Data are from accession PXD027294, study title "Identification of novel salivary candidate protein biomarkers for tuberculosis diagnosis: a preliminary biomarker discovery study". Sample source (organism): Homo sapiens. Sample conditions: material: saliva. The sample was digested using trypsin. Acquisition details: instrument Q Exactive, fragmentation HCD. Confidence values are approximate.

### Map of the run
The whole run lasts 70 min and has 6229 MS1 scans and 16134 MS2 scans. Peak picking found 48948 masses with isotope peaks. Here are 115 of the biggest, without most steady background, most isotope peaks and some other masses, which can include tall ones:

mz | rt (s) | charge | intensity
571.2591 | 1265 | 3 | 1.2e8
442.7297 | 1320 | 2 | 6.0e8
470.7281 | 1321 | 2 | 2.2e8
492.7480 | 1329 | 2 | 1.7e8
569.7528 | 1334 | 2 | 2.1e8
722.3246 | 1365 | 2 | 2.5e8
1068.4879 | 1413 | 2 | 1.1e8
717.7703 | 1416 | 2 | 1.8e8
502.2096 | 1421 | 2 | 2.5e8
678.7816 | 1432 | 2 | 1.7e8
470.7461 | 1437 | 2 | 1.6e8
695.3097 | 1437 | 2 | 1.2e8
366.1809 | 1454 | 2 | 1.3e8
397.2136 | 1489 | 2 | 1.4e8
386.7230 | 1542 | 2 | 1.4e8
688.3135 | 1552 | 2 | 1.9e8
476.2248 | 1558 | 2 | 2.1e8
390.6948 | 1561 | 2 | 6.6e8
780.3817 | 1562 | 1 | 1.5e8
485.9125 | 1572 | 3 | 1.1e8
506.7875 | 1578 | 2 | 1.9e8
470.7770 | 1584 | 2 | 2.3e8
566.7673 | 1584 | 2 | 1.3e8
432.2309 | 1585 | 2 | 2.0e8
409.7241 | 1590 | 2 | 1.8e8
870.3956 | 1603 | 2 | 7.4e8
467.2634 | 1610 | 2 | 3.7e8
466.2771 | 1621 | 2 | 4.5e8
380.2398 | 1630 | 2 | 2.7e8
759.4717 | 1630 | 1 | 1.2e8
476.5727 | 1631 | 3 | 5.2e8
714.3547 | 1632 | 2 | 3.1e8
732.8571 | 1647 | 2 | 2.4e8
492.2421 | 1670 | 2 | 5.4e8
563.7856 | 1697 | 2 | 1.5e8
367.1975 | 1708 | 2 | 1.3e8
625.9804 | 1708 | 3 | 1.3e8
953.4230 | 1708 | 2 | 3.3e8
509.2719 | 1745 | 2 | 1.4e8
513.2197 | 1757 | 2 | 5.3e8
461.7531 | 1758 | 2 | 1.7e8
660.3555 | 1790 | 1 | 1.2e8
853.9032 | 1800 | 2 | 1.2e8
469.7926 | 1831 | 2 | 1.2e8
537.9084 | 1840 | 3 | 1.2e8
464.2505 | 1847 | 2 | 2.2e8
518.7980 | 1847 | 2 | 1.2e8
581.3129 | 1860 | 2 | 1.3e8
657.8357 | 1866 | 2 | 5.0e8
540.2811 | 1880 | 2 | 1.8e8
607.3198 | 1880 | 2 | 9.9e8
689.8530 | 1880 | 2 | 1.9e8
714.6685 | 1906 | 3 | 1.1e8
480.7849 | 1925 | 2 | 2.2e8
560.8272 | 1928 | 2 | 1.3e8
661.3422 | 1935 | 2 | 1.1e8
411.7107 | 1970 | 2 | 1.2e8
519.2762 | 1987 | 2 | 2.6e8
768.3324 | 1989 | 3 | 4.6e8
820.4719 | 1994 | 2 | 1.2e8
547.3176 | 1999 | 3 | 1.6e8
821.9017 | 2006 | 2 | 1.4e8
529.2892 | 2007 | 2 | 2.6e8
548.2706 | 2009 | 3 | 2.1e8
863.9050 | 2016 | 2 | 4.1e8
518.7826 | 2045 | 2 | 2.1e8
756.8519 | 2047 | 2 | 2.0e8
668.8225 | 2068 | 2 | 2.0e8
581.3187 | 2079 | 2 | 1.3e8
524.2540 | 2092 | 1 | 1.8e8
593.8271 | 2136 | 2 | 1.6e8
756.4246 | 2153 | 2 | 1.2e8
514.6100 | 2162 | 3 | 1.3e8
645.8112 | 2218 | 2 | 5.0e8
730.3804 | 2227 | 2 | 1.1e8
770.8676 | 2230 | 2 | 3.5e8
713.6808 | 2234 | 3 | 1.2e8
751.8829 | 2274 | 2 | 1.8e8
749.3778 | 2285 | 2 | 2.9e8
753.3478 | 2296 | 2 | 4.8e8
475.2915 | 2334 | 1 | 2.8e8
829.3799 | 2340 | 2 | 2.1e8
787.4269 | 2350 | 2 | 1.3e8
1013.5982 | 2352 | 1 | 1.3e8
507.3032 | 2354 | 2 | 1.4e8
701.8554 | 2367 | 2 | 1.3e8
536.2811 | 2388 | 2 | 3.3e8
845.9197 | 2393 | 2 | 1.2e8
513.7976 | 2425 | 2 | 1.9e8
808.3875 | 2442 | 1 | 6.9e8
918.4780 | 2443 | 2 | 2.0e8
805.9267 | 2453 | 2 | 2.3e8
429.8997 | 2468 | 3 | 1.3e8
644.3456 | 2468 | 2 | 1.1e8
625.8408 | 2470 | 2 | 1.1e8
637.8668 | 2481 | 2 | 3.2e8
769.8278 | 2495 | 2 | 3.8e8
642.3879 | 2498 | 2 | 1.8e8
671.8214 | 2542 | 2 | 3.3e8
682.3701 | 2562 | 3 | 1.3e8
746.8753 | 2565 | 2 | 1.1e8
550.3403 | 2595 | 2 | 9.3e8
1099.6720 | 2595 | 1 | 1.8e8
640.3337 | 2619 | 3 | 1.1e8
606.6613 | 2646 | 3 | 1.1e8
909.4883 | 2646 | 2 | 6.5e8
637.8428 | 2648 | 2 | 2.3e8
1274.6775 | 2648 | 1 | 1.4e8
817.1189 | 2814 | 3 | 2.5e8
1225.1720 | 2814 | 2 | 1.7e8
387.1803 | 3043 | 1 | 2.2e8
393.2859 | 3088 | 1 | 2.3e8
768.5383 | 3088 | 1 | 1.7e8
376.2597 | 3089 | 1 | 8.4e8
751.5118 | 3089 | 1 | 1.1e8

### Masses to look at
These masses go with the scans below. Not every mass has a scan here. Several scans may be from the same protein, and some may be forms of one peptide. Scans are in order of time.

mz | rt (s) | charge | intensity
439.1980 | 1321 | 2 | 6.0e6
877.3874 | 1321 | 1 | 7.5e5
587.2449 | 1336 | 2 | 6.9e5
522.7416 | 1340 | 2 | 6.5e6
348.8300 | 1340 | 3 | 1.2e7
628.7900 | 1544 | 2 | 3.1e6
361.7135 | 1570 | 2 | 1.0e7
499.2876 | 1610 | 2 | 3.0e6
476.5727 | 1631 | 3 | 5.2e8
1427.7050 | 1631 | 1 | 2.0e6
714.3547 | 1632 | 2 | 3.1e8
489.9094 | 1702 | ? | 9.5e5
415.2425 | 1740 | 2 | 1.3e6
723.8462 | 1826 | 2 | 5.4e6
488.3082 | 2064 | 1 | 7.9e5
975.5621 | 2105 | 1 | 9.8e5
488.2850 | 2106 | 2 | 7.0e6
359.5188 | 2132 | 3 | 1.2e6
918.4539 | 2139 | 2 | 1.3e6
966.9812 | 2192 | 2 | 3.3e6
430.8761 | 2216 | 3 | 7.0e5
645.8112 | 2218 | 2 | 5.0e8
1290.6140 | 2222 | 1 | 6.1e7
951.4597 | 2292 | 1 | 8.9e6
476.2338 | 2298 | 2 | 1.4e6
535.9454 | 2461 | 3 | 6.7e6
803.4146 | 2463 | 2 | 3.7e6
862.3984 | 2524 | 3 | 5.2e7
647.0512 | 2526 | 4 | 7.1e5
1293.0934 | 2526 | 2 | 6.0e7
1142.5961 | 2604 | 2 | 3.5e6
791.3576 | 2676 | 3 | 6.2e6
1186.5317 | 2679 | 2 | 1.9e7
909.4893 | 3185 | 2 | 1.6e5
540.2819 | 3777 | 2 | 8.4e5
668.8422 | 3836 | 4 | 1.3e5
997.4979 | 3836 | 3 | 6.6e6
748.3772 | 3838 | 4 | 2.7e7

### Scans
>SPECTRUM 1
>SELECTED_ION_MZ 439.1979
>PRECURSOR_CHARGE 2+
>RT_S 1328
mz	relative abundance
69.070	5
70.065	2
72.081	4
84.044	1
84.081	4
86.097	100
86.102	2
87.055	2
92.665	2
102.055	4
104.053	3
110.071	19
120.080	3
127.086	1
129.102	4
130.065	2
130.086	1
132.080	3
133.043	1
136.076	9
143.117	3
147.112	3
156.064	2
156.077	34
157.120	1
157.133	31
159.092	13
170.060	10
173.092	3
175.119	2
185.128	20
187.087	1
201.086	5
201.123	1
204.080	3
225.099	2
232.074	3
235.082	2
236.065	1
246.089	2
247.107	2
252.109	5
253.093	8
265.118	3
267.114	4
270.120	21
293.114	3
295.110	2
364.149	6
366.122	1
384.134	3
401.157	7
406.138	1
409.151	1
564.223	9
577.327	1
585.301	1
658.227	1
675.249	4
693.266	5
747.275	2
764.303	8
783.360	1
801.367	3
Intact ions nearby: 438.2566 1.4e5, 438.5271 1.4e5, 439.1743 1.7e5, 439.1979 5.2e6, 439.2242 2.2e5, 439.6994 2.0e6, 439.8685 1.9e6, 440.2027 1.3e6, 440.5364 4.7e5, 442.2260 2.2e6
Hits: {"IAEYMNH": "99%"}
Protein: Alpha-amylase 1A (AMY1A, P0DUB6) (or a close relative)
Assigned peaks: y1 156.077; y2 270.120; y3 401.157; y4 564.223; y5 693.266; y6 764.303; b2 185.128; y2-H2O 252.109; y2-NH3 253.093; y3-NH3 384.134; y5-H2O 675.249; y6-NH3 747.275; a2 157.133; internal-AE-CO 173.092; internal-AE 201.086; internal-MN 246.089; internal-EY-CO 265.118; internal-YM-CO 267.114; internal-EY 293.114; internal-YM 295.110; internal-AEY 364.149; internal-YMN 409.151; imm E-H2O 84.044; imm L/I 86.097; imm N 87.055; imm E 102.055; imm M 104.053; imm H 110.071; imm Y 136.076

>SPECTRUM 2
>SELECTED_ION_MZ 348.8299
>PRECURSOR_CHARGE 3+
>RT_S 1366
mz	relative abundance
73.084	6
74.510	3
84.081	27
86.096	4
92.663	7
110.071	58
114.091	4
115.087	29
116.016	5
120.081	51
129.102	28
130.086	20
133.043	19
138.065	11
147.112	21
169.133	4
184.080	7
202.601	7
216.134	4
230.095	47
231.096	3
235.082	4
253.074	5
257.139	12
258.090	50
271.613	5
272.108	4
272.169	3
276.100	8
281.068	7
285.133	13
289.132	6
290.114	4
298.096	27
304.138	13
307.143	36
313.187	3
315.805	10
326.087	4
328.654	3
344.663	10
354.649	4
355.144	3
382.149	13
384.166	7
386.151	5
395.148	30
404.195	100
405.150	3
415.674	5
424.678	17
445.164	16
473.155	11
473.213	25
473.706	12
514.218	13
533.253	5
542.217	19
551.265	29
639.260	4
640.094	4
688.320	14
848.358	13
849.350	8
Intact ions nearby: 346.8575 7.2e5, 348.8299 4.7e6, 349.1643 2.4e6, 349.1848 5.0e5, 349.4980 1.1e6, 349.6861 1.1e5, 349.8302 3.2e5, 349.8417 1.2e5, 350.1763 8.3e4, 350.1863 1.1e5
Hits: {"VPC(cam)HFPC(cam)K": "99%"}
Protein: Polymeric immunoglobulin receptor (PIGR, P01833)
Assigned peaks: y1 147.112; y2 307.143; y3 404.195; y3(2+) 202.601; y4 551.265; y5 688.320; y5(2+) 344.663; y6 848.358; y6(2+) 424.678; y7(3+) 315.805; y1-H2O 129.102; y1-NH3 130.086; y2-H2O 289.132; y2-NH3 290.114; y4-H2O 533.253; a2 169.133; internal-PC(cam)-CO 230.095; internal-HF-CO 257.139; internal-PC(cam) 258.090; internal-HF 285.133; internal-C(cam)H 298.096; internal-PC(cam)H 395.148; internal-C(cam)HF 445.164; internal-PC(cam)HF 542.217; imm K-NH3 84.081; imm H 110.071; imm F 120.081; imm C(cam) 133.043; internal-PC(cam)-CO iso1 231.096

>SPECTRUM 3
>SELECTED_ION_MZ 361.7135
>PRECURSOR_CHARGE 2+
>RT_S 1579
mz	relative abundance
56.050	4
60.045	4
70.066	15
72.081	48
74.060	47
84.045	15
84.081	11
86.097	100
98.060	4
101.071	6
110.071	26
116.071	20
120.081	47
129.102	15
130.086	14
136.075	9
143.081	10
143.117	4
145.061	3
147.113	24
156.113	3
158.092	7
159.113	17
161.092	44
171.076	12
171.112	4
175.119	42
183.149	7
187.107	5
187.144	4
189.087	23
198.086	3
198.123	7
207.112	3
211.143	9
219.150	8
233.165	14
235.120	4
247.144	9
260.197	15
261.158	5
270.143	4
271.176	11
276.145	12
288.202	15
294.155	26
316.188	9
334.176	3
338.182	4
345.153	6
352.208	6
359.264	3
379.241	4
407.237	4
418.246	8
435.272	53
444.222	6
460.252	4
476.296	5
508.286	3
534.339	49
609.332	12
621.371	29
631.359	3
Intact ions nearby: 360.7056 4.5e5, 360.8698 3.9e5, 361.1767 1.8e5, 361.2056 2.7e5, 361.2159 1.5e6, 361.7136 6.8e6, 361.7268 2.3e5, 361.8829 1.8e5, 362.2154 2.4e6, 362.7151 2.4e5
Hits: unknown

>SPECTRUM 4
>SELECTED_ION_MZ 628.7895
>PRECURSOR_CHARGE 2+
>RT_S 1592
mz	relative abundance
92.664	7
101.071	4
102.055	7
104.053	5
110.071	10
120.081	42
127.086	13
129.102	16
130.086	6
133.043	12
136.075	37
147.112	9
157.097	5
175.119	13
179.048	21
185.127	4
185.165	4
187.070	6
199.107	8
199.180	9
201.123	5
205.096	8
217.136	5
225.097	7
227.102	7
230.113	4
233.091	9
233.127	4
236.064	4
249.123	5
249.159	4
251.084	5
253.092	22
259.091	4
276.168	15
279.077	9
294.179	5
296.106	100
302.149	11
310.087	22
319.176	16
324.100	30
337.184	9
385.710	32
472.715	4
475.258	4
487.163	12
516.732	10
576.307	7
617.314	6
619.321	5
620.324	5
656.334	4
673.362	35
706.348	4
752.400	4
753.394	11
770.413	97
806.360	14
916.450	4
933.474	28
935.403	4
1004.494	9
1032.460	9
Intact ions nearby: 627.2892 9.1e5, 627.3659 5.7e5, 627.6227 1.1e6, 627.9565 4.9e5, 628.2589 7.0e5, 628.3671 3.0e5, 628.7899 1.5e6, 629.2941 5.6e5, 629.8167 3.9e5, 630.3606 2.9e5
Hits: {"C(cam)YYPPTSVNR": "99%"}
Protein: Polymeric immunoglobulin receptor (PIGR, P01833)
Assigned peaks: y1 175.119; y4 475.258; y5 576.307; y6 673.362; y6(2+) 337.184; y7 770.413; y7(2+) 385.710; y8 933.474; b2 324.100; b3 487.163; y6-NH3 656.334; y7-H2O 752.400; y7-NH3 753.394; y8-NH3 916.450; a1 133.043; a2 296.106; internal-PT 199.107; imm Y 136.075

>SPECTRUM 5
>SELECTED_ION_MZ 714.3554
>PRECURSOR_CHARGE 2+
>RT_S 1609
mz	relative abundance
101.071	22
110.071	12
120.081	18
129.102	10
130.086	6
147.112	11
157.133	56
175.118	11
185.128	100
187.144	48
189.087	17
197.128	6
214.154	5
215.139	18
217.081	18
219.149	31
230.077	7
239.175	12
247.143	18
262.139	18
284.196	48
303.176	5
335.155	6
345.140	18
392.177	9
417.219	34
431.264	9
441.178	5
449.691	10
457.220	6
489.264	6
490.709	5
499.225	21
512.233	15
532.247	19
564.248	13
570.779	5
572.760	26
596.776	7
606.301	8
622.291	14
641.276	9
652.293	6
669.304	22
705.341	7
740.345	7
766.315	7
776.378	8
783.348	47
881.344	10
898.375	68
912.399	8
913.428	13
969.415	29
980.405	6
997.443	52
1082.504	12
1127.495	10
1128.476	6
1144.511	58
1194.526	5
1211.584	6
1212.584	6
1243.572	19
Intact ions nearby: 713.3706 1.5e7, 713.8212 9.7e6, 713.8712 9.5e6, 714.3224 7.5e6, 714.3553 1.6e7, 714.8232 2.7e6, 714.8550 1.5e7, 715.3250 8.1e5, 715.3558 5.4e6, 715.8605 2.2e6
Hits: {"ALVFVDNHDNQR": "99%"}
Protein: Alpha-amylase 1A (AMY1A, P0DUB6) (or a close relative)
Assigned peaks: y1 175.118; y2 303.176; y3 417.219; y4 532.247; y5 669.304; y6 783.348; y6(2+) 392.177; y7 898.375; y7(2+) 449.691; y8 997.443; y8(2+) 499.225; y9 1144.511; y9(2+) 572.760; y10 1243.572; y10(2+) 622.291; b2 185.128; b3 284.196; b4 431.264; y6-NH3 766.315; y7-NH3 881.344; y7-NH3(2+) 441.178; y8-NH3(2+) 490.709; y9-NH3 1127.495; y9-NH3(2+) 564.248; a2 157.133; internal-VF-CO 219.149; internal-DN 230.077; internal-VF 247.143; imm Q 101.071; imm H 110.071; imm F 120.081

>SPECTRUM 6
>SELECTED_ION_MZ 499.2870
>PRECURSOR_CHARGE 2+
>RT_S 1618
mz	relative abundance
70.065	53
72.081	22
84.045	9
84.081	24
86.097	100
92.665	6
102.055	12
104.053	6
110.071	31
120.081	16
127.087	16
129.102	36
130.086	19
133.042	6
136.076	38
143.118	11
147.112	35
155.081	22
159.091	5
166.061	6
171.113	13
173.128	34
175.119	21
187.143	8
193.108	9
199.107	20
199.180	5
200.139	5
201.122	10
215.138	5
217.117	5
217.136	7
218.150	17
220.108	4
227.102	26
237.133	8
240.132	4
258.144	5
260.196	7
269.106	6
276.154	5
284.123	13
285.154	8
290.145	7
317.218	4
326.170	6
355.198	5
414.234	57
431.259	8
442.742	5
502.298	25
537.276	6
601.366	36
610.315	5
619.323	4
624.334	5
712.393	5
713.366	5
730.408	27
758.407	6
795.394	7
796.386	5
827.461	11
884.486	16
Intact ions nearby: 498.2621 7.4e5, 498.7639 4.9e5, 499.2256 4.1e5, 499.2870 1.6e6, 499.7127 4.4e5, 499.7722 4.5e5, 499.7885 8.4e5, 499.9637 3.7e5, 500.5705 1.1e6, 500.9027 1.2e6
Hits: {"LGPEVANVAK": "99%"}
Protein: Polymeric immunoglobulin receptor (PIGR, P01833)
Assigned peaks: y1 147.112; y2 218.150; y3 317.218; y4 431.259; y5 502.298; y6 601.366; y7 730.408; y8 827.461; y8(2+) 414.234; y9 884.486; y9(2+) 442.742; b2 171.113; y1-H2O 129.102; y1-NH3 130.086; y2-H2O 200.139; y2-NH3 201.122; y7-H2O 712.393; a2 143.118; internal-GP-CO 127.087; internal-GP 155.081; internal-PE-CO 199.107; internal-PE 227.102; internal-GPE 284.123; internal-VAN 285.154; internal-PEV 326.170; internal-PEVANV 610.315; imm P 70.065; imm V 72.081; imm E-H2O 84.045; imm K-NH3 84.081; imm L/I 86.097; imm E 102.055

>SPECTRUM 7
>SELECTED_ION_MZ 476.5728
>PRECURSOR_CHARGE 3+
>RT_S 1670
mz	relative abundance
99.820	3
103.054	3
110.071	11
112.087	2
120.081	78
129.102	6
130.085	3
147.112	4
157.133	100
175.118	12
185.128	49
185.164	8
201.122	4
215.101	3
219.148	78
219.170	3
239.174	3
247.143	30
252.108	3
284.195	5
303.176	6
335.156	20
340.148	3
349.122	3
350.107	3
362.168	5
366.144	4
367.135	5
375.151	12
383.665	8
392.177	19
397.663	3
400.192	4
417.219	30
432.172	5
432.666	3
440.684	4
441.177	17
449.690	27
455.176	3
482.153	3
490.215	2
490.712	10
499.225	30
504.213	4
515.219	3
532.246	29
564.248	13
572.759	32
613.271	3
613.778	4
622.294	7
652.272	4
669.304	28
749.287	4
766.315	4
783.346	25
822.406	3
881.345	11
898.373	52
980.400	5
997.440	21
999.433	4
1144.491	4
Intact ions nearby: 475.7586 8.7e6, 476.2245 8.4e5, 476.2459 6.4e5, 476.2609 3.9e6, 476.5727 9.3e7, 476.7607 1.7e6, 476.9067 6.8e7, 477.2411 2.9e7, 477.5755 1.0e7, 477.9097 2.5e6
Same neutral mass as scan 5, in a different charge state. Recurring here: scan 5's y6, y6(2+), y7, y7(2+), y8, y8(2+), y9(2+) and y10(2+).
Hits: {"ALVFVDNHDNQR": "99%"}
Protein: Alpha-amylase 1A (AMY1A, P0DUB6) (or a close relative)
Assigned peaks: y1 175.118; y2 303.176; y3 417.219; y4 532.246; y5 669.304; y5(2+) 335.156; y6 783.346; y6(2+) 392.177; y7 898.373; y7(2+) 449.690; y8 997.440; y8(2+) 499.225; y9(2+) 572.759; y10(2+) 622.294; b2 185.128; b3 284.195; y3-NH3 400.192; y4-NH3 515.219; y5-NH3 652.272; y6-NH3 766.315; y6-NH3(2+) 383.665; y7-NH3 881.345; y7-H2O(2+) 440.684; y7-NH3(2+) 441.177; y8-H2O(2+) 490.215; y8-NH3(2+) 490.712; y9-NH3(2+) 564.248; y10-NH3(2+) 613.778; a2 157.133; internal-VD 215.101; internal-VF-CO 219.148; internal-VF 247.143; internal-NH 252.108; internal-FVD 362.168; internal-DNH 367.135; imm H 110.071; imm R-NH3 112.087; imm F 120.081

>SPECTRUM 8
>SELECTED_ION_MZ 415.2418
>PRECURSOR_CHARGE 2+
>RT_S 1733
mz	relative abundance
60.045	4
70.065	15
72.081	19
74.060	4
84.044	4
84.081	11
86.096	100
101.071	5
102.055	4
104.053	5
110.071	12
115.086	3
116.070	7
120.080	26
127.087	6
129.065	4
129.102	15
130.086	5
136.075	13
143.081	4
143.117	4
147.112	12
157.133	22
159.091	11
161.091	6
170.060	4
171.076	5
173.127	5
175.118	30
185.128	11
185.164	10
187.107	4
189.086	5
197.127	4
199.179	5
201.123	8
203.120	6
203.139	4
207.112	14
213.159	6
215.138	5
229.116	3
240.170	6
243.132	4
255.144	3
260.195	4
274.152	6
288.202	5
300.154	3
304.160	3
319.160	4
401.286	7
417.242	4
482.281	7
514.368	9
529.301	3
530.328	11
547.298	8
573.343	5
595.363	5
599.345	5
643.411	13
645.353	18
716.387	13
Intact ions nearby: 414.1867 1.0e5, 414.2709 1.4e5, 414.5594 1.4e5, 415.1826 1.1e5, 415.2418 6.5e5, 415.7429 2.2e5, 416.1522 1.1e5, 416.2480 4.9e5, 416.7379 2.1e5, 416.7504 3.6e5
Hits: {"ALDLLER": "60%", "LADLIER": "40%"}
More than one peptide fits the precursor and some of the fragments.
Protein: Myeloperoxidase (MPO, P05164), if the peptide is right
Assigned peaks (best match): y1 175.118; y2 304.160; y3 417.242; y4 530.328; y5 645.353; b2 185.128; b3 300.154; a2 157.133; imm E-H2O 84.044; imm L/I 86.096; imm E 102.055

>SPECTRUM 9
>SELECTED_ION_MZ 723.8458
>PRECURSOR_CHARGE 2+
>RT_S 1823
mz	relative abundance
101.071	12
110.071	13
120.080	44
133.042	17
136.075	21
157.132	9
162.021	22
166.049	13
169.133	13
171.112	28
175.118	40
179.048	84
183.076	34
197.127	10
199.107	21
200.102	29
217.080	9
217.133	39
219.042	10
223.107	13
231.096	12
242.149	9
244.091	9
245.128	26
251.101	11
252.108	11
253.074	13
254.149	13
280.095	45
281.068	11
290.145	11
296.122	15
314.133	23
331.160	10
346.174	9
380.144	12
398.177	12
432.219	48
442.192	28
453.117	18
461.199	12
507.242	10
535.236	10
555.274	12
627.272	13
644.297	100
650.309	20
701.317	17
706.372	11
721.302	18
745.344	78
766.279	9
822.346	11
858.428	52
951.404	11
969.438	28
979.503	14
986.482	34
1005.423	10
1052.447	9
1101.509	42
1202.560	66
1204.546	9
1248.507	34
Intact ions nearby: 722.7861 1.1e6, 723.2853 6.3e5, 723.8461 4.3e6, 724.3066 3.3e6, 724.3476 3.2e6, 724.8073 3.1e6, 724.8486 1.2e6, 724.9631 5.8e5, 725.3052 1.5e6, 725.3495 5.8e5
Hits: {"FPTDQLTPDQER": "99%"}
Protein: Myeloperoxidase (MPO, P05164)
Assigned peaks: y1 175.118; y3 432.219; y5 644.297; y6 745.344; y7 858.428; y8 986.482; y9 1101.509; y10 1202.560; y11(2+) 650.309; b2 245.128; b3 346.174; b4 461.199; y5-NH3 627.272; a2 217.133; internal-PT-CO 171.112; internal-PT 199.107; internal-TD 217.080; internal-QL 242.149; internal-DQ 244.091; internal-PTD-H2O 296.122; internal-PTD 314.133; internal-PTDQ 442.192; internal-PTDQL 555.274; imm Q 101.071; imm F 120.080

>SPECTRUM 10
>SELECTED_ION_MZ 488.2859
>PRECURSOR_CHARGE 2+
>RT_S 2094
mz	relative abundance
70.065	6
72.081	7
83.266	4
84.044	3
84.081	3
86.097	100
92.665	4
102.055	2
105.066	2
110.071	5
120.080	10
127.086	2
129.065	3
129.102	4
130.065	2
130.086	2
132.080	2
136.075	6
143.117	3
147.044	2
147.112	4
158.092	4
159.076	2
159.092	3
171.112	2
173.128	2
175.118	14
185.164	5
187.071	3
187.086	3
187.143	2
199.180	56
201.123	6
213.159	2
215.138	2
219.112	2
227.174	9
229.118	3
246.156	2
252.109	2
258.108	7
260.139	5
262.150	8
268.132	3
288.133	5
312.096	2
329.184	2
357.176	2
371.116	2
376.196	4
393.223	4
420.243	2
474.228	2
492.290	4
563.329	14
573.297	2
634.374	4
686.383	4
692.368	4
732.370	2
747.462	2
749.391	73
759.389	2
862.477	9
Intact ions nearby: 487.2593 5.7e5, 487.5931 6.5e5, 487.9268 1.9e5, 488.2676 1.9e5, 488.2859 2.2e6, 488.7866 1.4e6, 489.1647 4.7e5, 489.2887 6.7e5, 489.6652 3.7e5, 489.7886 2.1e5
Hits: {"LIGEAVFAR": "99%"}
Protein: 6-phosphogluconate dehydrogenase, decarboxylating (PGD, P52209)
Assigned peaks: y1 175.118; y2 246.156; y3 393.223; y4 492.290; y5 563.329; y6 692.368; y7 749.391; y8 862.477; b2 227.174; y1-NH3 158.092; y3-NH3 376.196; y7-NH3 732.370; a2 199.180; internal-IG-CO 143.117; internal-GE-CO 159.076; internal-IG 171.112; internal-GE 187.071; internal-FA 219.112; internal-GEA 258.108; internal-GEAV 357.176; imm V 72.081; imm E-H2O 84.044; imm L/I 86.097; imm E 102.055; imm F 120.080

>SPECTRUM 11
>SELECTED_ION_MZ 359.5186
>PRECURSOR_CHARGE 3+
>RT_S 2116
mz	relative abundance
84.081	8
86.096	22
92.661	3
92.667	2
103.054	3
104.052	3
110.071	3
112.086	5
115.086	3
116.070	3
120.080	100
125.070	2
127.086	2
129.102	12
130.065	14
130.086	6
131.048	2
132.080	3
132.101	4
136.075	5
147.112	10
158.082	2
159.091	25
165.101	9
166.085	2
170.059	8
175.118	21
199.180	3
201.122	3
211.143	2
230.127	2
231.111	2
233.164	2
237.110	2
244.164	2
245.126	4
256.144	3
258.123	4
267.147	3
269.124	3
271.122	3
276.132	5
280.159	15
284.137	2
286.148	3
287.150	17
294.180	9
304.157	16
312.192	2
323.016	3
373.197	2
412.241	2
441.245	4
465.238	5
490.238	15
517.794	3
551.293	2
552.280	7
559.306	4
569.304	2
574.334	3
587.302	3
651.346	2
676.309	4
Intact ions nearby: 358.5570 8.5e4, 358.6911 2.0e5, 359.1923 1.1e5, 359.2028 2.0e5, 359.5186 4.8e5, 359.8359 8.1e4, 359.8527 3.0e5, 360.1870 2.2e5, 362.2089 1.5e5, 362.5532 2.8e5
Hits: {"FRPWWER": "95%"}
Protein: Alpha-amylase 1A (AMY1A, P0DUB6) (or a close relative)
Assigned peaks: y1 175.118; y2 304.157; y3 490.238; y4 676.309; y6(2+) 465.238; b3(2+) 201.122; b4 587.302; y2-H2O 286.148; y3-NH3(2+) 237.110; b2-NH3 287.150; b4-H2O 569.304; a4 559.306; internal-PW-CO 256.144; internal-PW 284.137; imm R-NH3 112.086; imm F 120.080; imm W 159.091

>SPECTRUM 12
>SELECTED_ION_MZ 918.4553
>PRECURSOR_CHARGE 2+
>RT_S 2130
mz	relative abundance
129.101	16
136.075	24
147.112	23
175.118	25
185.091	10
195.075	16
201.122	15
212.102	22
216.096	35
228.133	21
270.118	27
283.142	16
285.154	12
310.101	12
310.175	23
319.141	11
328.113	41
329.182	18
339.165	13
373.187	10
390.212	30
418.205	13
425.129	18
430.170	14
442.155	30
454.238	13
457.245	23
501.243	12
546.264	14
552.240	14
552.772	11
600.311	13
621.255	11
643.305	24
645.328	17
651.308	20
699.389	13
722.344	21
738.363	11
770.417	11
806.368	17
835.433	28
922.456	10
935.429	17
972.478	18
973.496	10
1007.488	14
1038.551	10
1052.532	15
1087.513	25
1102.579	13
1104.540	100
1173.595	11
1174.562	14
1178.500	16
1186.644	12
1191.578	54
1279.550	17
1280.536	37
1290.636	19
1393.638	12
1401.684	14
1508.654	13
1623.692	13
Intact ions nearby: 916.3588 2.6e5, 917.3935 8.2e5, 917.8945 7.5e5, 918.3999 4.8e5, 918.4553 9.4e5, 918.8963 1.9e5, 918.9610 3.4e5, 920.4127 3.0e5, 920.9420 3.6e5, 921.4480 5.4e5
Hits: {"GFGGVQVSPPNENVAIHN": "90%"}
Protein: Alpha-amylase 1A (AMY1A, P0DUB6) (or a close relative)
Assigned peaks: y2 270.118; y4 454.238; y9 1007.488; y10 1104.540; y10(2+) 552.772; y11 1191.578; y12 1290.636; b4 319.141; b5 418.205; b6 546.264; b7 645.328; y10-NH3 1087.513; y13-NH3 1401.684; a5 390.212; internal-GVQ 285.154; internal-PPNEN 552.240; internal-PPNENV 651.308

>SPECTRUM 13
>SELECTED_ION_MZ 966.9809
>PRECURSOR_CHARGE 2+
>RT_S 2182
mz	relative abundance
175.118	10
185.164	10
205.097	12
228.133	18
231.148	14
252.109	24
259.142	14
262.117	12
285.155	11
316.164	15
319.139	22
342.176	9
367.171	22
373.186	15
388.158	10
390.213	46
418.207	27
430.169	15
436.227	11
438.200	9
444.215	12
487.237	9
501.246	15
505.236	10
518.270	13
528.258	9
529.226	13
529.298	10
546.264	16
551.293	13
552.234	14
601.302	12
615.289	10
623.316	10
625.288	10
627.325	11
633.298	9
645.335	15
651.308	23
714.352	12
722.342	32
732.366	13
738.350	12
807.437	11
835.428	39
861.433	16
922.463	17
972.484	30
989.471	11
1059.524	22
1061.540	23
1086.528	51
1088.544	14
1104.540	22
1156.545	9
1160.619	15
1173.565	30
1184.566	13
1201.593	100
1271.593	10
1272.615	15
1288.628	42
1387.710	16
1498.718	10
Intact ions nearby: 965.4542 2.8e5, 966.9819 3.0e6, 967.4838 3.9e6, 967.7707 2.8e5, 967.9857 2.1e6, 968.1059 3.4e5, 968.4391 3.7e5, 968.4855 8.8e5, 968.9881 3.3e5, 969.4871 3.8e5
Against scan 12, the neutral mass is about 97.05 Da heavier. Shared peaks include that scan's b4, b5, b6 and b7. Moved by the same mass, divided by the ion's charge: scan 12's y2 to 367.171 (y3 here), y4 to 551.293 (y5 here), y9 to 1104.540 (y10 here), y10 to 1201.593 (y11 here), y10(2+) to 601.302 (y11(2+) here).
Hits: {"GFGGVQVSPPNENVAIHNP": "99%"}
Protein: Alpha-amylase 1A (AMY1A, P0DUB6) (or a close relative)
Assigned peaks: y3 367.171; y5 551.293; y10 1104.540; y11 1201.593; y11(2+) 601.302; y12 1288.628; b2 205.097; b3 262.117; b4 319.139; b5 418.207; b6 546.264; b7 645.335; b8 732.366; y9-H2O 989.471; y10-H2O 1086.528; y11-NH3 1184.566; y12-NH3 1271.593; y14-NH3 1498.718; b6-H2O 528.258; b7-H2O 627.325; b8-H2O 714.352; a5 390.213; a6 518.270; internal-VQ 228.133; internal-HN 252.109; internal-GVQ 285.155; internal-GGVQ 342.176; internal-AIHN 436.227; internal-PPNE 438.200; internal-PNENVA 625.288; internal-PPNENV 651.308

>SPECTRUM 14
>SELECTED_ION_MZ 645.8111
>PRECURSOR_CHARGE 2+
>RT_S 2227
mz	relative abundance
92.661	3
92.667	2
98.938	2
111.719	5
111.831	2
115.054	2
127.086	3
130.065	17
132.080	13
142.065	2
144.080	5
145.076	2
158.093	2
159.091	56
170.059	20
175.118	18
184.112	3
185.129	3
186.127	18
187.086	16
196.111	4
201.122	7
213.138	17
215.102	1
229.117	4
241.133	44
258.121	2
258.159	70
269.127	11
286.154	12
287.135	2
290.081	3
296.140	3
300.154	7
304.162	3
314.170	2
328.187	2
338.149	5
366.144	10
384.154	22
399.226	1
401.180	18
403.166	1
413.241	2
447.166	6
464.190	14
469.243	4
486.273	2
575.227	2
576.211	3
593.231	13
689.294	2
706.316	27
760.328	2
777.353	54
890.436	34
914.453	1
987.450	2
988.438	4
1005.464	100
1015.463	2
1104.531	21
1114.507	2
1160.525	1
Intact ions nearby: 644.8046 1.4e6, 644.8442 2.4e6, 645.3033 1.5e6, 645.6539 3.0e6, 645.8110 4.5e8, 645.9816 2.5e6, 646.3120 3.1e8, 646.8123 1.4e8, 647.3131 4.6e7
Hits: {"WVDIALEC(cam)ER": "99%"}
Protein: Alpha-amylase 1A (AMY1A, P0DUB6) (or a close relative)
Assigned peaks: y1 175.118; y2 304.162; y3 464.190; y4 593.231; y5 706.316; y6 777.353; y7 890.436; y8 1005.464; y9 1104.531; b2 286.154; b3 401.180; b8 987.450; y1-NH3 158.093; y2-NH3 287.135; y3-NH3 447.166; y4-H2O 575.227; y4-NH3 576.211; y5-NH3 689.294; y6-NH3 760.328; y8-NH3 988.438; a2 258.159; internal-IA 185.129; internal-DI-CO 201.122; internal-VD 215.102; internal-DI 229.117; internal-EC(cam) 290.081; internal-DIA 300.154; internal-ALE 314.170; internal-VDI 328.187; internal-LEC(cam) 403.166; internal-DIAL 413.241; imm W 159.091

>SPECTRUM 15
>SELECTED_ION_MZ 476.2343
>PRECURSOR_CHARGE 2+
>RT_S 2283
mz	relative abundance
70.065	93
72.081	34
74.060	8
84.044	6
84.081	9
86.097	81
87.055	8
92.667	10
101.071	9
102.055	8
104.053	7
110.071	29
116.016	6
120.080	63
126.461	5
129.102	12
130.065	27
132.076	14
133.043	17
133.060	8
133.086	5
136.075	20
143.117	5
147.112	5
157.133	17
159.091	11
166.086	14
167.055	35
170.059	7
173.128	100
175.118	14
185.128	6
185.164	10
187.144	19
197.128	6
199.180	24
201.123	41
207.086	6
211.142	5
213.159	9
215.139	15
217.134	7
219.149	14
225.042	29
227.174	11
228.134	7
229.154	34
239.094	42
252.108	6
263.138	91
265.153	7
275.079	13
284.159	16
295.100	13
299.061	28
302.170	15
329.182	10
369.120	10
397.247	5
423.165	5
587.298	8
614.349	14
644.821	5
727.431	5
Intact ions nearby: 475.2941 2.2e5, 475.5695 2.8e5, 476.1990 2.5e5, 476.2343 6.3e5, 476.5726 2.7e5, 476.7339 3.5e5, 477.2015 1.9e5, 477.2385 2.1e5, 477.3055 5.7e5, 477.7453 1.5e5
Hits: {"TVTINC(cam)PF": "95%"}
Protein: Polymeric immunoglobulin receptor (PIGR, P01833)
Assigned peaks: y1 166.086; y2 263.138; y3 423.165; b2 201.123; b3 302.170; b3-H2O 284.159; b4-H2O 397.247; a1 74.060; a2 173.128; internal-TI-CO 187.144; internal-TI-H2O 197.128; internal-TI 215.139; internal-IN 228.134; internal-NC(cam) 275.079; internal-TIN 329.182; imm P 70.065; imm V 72.081; imm L/I 86.097; imm N 87.055; imm F 120.080; imm C(cam) 133.043

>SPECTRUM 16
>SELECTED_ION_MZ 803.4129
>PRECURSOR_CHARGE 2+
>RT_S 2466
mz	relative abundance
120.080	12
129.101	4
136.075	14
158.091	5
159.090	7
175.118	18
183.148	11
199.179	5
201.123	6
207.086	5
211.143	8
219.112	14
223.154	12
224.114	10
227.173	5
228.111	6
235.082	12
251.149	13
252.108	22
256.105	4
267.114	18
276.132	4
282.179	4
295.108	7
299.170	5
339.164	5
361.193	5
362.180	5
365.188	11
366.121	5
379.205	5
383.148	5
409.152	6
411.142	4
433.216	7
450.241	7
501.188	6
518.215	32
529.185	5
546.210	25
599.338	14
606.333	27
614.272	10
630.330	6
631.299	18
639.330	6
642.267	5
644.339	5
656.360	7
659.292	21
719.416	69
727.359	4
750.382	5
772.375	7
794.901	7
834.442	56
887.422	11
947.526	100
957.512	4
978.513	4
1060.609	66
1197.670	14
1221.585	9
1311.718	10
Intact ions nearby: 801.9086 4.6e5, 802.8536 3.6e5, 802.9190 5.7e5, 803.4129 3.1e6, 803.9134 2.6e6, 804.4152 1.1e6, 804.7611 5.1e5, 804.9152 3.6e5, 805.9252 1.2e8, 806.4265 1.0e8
Hits: {"YMNHLIDIGVAGFR": "99%"}
Protein: Alpha-amylase 1A (AMY1A, P0DUB6) (or a close relative)
Assigned peaks: y1 175.118; y3 379.205; y4 450.241; y6 606.333; y7 719.416; y8 834.442; y9 947.526; y10 1060.609; y11 1197.670; y11(2+) 599.338; y12 1311.718; y12(2+) 656.360; b2 295.108; b3 409.152; b4 546.210; b5 659.292; b6 772.375; y1-NH3 158.091; y3-NH3 362.180; y4-NH3 433.216; b4-NH3 529.185; b5-NH3 642.267; a2 267.114; a4 518.215; a5 631.299; precursor-NH3(2+) 794.901; internal-LI-CO 199.179; internal-HL-CO 223.154; internal-NH-CO 224.114; internal-LI 227.173; internal-HL 251.149; internal-NH 252.108; internal-AGF 276.132; internal-NHL 365.188; internal-MNH 383.148; imm F 120.080; imm Y 136.075

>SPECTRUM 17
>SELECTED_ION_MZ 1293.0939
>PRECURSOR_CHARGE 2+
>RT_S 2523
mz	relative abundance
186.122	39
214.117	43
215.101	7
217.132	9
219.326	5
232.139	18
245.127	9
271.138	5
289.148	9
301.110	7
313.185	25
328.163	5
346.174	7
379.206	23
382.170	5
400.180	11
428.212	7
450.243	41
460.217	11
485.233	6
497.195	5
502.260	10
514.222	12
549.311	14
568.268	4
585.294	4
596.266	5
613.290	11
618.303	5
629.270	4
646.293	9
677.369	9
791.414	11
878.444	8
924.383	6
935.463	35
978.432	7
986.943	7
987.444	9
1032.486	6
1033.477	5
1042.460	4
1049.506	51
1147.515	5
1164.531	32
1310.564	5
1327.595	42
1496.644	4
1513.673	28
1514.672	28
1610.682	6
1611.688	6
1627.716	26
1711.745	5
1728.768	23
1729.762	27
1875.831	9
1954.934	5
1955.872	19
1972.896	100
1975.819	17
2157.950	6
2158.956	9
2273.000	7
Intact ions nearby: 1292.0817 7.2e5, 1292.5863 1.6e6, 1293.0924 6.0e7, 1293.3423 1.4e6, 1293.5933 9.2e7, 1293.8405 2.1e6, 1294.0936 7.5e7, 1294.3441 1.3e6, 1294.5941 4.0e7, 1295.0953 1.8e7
Hits: {"NVVDGQPFTNWYDNGSNQVAFGR": "99%"}
Protein: Alpha-amylase 1A (AMY1A, P0DUB6) (or a close relative)
Assigned peaks: y2 232.139; y3 379.206; y4 450.243; y5 549.311; y6 677.369; y7 791.414; y8 878.444; y9 935.463; y10 1049.506; y11 1164.531; y12 1327.595; y13 1513.673; y14 1627.716; y15 1728.768; y16 1875.831; y17 1972.896; y17(2+) 986.943; y19 2157.950; y20 2273.000; b2 214.117; b3 313.185; b4 428.212; b5 485.233; b6 613.290; y10-NH3 1032.486; y11-NH3 1147.515; y12-NH3 1310.564; y13-NH3 1496.644; y14-NH3 1610.682; y15-NH3 1711.745; y17-NH3 1955.872; y17-NH3(2+) 978.432; y18-NH3(2+) 1042.460; b6-NH3 596.266; a2 186.122; a6 585.294; internal-VD 215.101; internal-PF-CO 217.132; internal-PF 245.127; internal-DGQ 301.110; internal-PFT-H2O 328.163; internal-PFT 346.174; internal-VDGQ 400.180; internal-PFTN 460.217; internal-PFTNW 646.293; y17(2+) iso1 987.444; y13 iso1 1514.672; y14-NH3 iso1 1611.688; y15 iso1 1729.762; y19 iso1 2158.956

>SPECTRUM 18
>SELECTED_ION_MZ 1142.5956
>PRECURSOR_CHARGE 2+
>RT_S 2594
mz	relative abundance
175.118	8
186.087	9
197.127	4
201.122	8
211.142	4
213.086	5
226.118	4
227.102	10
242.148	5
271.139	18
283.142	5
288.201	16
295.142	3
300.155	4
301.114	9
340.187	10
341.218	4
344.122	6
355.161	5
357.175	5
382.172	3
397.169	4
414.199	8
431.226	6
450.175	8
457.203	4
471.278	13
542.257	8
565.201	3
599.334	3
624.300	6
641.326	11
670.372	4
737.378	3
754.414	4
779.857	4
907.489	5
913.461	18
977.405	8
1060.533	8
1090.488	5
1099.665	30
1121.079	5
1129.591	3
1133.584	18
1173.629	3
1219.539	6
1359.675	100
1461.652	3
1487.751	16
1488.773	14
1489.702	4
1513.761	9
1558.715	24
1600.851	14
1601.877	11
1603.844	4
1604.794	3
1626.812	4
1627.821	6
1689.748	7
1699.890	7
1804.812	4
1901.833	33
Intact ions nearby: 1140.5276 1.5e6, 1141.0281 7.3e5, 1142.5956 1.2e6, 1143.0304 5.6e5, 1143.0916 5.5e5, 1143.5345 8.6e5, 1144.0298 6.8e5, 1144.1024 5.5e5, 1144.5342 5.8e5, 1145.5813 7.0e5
Hits: none found

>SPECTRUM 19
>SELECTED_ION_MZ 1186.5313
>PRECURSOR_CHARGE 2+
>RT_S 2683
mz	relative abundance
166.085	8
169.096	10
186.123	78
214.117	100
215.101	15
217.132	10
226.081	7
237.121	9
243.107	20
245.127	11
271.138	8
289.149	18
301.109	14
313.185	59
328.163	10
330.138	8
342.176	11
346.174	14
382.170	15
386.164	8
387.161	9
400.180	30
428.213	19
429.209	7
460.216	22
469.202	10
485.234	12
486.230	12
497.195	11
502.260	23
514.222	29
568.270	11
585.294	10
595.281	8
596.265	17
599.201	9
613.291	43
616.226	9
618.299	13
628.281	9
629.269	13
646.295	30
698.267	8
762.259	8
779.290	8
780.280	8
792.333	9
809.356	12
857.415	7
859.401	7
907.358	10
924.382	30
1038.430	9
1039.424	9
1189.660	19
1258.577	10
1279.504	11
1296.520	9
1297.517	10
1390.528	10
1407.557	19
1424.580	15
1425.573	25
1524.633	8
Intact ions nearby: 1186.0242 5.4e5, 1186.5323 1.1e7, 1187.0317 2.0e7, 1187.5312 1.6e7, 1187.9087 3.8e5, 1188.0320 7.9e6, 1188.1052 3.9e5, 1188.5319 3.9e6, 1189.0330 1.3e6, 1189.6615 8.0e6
Against scan 17, this peptide measures about 213.13 Da lighter. Recurring here: scan 17's b2, b3, b4, b5 and b6. Shifted by that mass: scan 17's y3 to 166.085 (y1 here), y4 to 237.121 (y2 here).
Hits: {"NVVDGQPFTNWYDNGSNQVAF": "90%"}
Protein: Alpha-amylase 1A (AMY1A, P0DUB6) (or a close relative)
Assigned peaks: y1 166.085; y2 237.121; b2 214.117; b3 313.185; b4 428.213; b5 485.234; b6 613.291; b8 857.415; b11 1258.577; b6-H2O 595.281; b6-NH3 596.265; a2 186.123; a6 585.294; internal-PFT-H2O 328.163; internal-SNQ 330.138; internal-NQV 342.176; internal-PFT 346.174; internal-GSNQ 387.161; internal-VDGQ 400.180; internal-SNQV 429.209; internal-PFTN 460.216; internal-PFTNW 646.295; internal-PFTNWY 809.356

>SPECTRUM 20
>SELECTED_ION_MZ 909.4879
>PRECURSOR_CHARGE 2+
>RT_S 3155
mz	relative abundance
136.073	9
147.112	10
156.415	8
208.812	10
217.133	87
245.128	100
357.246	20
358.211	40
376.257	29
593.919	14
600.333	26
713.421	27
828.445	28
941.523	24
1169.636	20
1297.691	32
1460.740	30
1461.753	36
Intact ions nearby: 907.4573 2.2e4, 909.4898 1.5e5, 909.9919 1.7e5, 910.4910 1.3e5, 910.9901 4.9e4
Hits: {"PFIYQEVIDLGGEPIK": "99%"}
Protein: Alpha-amylase 1A (AMY1A, P0DUB6) (or a close relative)
Assigned peaks: y1 147.112; y3 357.246; y6 600.333; y7 713.421; y8 828.445; y9 941.523; y11 1169.636; y12 1297.691; y13 1460.740; b2 245.128; b3 358.211; a2 217.133; imm Y 136.073; y13 iso1 1461.753

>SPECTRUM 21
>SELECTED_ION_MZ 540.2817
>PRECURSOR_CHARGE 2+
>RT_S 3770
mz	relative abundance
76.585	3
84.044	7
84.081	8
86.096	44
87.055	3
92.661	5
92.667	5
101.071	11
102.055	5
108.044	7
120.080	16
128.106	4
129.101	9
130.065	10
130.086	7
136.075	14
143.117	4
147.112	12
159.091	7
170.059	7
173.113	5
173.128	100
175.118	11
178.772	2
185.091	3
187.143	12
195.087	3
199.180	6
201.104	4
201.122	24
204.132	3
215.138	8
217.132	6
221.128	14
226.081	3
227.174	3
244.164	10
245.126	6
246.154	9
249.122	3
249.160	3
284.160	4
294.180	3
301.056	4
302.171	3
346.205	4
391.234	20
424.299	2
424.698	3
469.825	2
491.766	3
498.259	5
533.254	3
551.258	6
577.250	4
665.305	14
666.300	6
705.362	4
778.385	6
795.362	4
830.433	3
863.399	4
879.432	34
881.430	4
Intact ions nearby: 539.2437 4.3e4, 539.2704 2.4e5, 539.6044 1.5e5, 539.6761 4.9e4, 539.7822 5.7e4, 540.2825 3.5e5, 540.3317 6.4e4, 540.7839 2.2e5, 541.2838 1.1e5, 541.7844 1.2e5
Compared with scan 15, the neutral mass is about 128.09 Da heavier. Recurring here: that scan's b2 and b3. Moved by the same mass: scan 15's y1 to 294.180 (y2 here), y2 to 391.234 (y3 here), y3 to 551.258 (y4 here).
Hits: {"TVTINC(cam)PFK": "99%"}
Protein: Polymeric immunoglobulin receptor (PIGR, P01833)
Assigned peaks: y1 147.112; y2 294.180; y3 391.234; y4 551.258; y5 665.305; y6 778.385; y7 879.432; b2 201.122; b3 302.171; y1-H2O 129.101; y1-NH3 130.086; y4-H2O 533.254; b3-H2O 284.160; a2 173.128; internal-TI-CO 187.143; internal-TI 215.138; internal-PF-CO 217.132; internal-PF 245.126; imm K-NH3 84.081; imm L/I 86.096; imm N 87.055; imm F 120.080

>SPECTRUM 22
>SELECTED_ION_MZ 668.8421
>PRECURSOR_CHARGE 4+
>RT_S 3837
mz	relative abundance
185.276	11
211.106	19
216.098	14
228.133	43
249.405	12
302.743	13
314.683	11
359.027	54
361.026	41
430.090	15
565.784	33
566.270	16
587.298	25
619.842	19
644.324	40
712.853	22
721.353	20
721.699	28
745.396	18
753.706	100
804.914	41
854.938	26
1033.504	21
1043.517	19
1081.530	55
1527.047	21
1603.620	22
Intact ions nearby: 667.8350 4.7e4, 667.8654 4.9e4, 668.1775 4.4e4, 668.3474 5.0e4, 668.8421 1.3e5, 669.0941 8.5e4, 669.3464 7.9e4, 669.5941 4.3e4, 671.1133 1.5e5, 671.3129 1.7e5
Hits: {"VQVSPPNENVAIHNPFRPWWER": "90%"}
Protein: Alpha-amylase 1A (AMY1A, P0DUB6) (or a close relative)
Assigned peaks: y8(2+) 587.298; y9(2+) 644.324; y10(2+) 712.853; y12(2+) 804.914; y17(2+) 1081.530; y17(3+) 721.353; y18(3+) 753.706; b2 228.133; b2-NH3 211.106

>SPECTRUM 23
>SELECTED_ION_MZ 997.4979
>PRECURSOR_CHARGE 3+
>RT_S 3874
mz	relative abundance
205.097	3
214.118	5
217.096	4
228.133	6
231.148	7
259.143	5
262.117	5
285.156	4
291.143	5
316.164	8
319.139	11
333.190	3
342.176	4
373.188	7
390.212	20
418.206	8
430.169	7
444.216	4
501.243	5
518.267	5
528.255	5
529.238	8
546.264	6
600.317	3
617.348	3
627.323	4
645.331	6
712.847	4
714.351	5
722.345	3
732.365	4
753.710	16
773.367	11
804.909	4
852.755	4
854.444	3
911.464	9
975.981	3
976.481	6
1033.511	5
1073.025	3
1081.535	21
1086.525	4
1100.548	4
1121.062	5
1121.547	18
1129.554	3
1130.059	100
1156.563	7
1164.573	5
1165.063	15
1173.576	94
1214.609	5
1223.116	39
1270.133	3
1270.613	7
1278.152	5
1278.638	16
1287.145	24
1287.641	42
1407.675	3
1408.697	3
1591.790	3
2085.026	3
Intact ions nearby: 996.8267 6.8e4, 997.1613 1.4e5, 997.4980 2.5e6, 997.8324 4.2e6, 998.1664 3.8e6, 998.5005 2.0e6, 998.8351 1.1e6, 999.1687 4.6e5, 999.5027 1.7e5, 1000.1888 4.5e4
Compared with scan 22, this peptide measures about 318.13 Da heavier. The two peak together, so the shorter may have broken off the longer in the ion source. Recurring here: that scan's y10(2+), y12(2+) and y17(2+). Shifted by that mass: scan 22's b2 to 546.264 (b6 here).
Hits: {"GFGGVQVSPPNENVAIHNPFRPWWER": "99%"}
Protein: Alpha-amylase 1A (AMY1A, P0DUB6) (or a close relative)
Assigned peaks: y5 773.367; y8 1173.576; y9 1287.641; y10(2+) 712.847; y12(2+) 804.909; y13(2+) 854.444; y14(2+) 911.464; y15(2+) 975.981; y17(2+) 1081.535; y18(2+) 1130.059; y20(2+) 1223.116; y21(2+) 1287.145; b2 205.097; b3 262.117; b4 319.139; b5 418.206; b6 546.264; b7 645.331; b8 732.365; b25(2+) 1408.697; y8-NH3 1156.563; y9-NH3 1270.613; y10-NH3 1407.675; y12-NH3 1591.790; y17-NH3(2+) 1073.025; y18-H2O(2+) 1121.062; y18-NH3(2+) 1121.547; y19-H2O(2+) 1164.573; y19-NH3(2+) 1165.063; y20-NH3(2+) 1214.609; y21-NH3(2+) 1278.638; b6-H2O 528.255; b6-NH3 529.238; b7-H2O 627.323; b8-H2O 714.351; b21-H2O(2+) 1100.548; a4 291.143; a5 390.212; a6 518.267; internal-NV 214.118; internal-VQ 228.133; internal-GVQ 285.156; internal-GGVQ 342.176; y15(2+) iso1 976.481

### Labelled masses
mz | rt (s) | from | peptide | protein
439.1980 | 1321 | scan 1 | IAEYMNH | AMY1A (or a close relative)
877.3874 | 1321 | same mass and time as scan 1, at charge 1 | IAEYMNH | AMY1A (or a close relative)
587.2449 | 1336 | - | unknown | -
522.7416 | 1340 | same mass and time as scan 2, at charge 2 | VPC(cam)HFPC(cam)K | PIGR
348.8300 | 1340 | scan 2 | VPC(cam)HFPC(cam)K | PIGR
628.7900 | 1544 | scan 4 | C(cam)YYPPTSVNR | PIGR
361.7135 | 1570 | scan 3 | unknown | -
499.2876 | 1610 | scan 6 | LGPEVANVAK | PIGR
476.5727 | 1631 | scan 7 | ALVFVDNHDNQR | AMY1A (or a close relative)
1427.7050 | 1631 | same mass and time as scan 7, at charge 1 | ALVFVDNHDNQR | AMY1A (or a close relative)
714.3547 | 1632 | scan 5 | ALVFVDNHDNQR | AMY1A (or a close relative)
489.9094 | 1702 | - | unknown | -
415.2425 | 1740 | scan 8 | ALDLLER (uncertain) | MPO, if the peptide is right
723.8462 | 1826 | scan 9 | FPTDQLTPDQER | MPO
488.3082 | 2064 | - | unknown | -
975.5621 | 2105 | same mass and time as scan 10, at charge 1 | LIGEAVFAR | PGD
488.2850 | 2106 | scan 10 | LIGEAVFAR | PGD
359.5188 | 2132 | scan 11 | FRPWWER | AMY1A (or a close relative)
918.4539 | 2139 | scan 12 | GFGGVQVSPPNENVAIHN | AMY1A (or a close relative)
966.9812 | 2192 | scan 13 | GFGGVQVSPPNENVAIHNP | AMY1A (or a close relative)
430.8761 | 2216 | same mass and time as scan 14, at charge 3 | WVDIALEC(cam)ER | AMY1A (or a close relative)
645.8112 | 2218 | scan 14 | WVDIALEC(cam)ER | AMY1A (or a close relative)
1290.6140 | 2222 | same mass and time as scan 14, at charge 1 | WVDIALEC(cam)ER | AMY1A (or a close relative)
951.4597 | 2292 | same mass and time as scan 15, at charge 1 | TVTINC(cam)PF | PIGR
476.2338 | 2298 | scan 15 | TVTINC(cam)PF | PIGR
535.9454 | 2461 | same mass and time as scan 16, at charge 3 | YMNHLIDIGVAGFR | AMY1A (or a close relative)
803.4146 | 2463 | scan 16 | YMNHLIDIGVAGFR | AMY1A (or a close relative)
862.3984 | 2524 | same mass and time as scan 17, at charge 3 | NVVDGQPFTNWYDNGSNQVAFGR | AMY1A (or a close relative)
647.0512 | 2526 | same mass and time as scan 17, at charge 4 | NVVDGQPFTNWYDNGSNQVAFGR | AMY1A (or a close relative)
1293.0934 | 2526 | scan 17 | NVVDGQPFTNWYDNGSNQVAFGR | AMY1A (or a close relative)
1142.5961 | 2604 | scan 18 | unknown | -
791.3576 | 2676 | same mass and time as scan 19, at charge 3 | NVVDGQPFTNWYDNGSNQVAF | AMY1A (or a close relative)
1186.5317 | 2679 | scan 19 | NVVDGQPFTNWYDNGSNQVAF | AMY1A (or a close relative)
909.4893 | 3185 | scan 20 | PFIYQEVIDLGGEPIK | AMY1A (or a close relative)
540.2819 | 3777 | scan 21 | TVTINC(cam)PFK | PIGR
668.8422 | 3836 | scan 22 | VQVSPPNENVAIHNPFRPWWER | AMY1A (or a close relative)
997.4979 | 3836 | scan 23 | GFGGVQVSPPNENVAIHNPFRPWWER | AMY1A (or a close relative)
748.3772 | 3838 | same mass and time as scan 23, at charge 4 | GFGGVQVSPPNENVAIHNPFRPWWER | AMY1A (or a close relative)

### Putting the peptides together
- Scans 1, 5, 7, 11, 12, 13, 14, 16, 17, 19, 20, 22 and 23: 12 peptides of Alpha-amylase 1A (AMY1A, P0DUB6). These scans cover residues 36-45, 51-76, 194-210, 243-258, 307-318 and 414-436 of its 511 residues. Each could also come from a close relative.
- Scans 2, 4, 6, 15 and 21: 5 peptides of Polymeric immunoglobulin receptor (PIGR, P01833). These scans cover residues 40-49, 147-155, 259-268 and 480-487 of its 764 residues.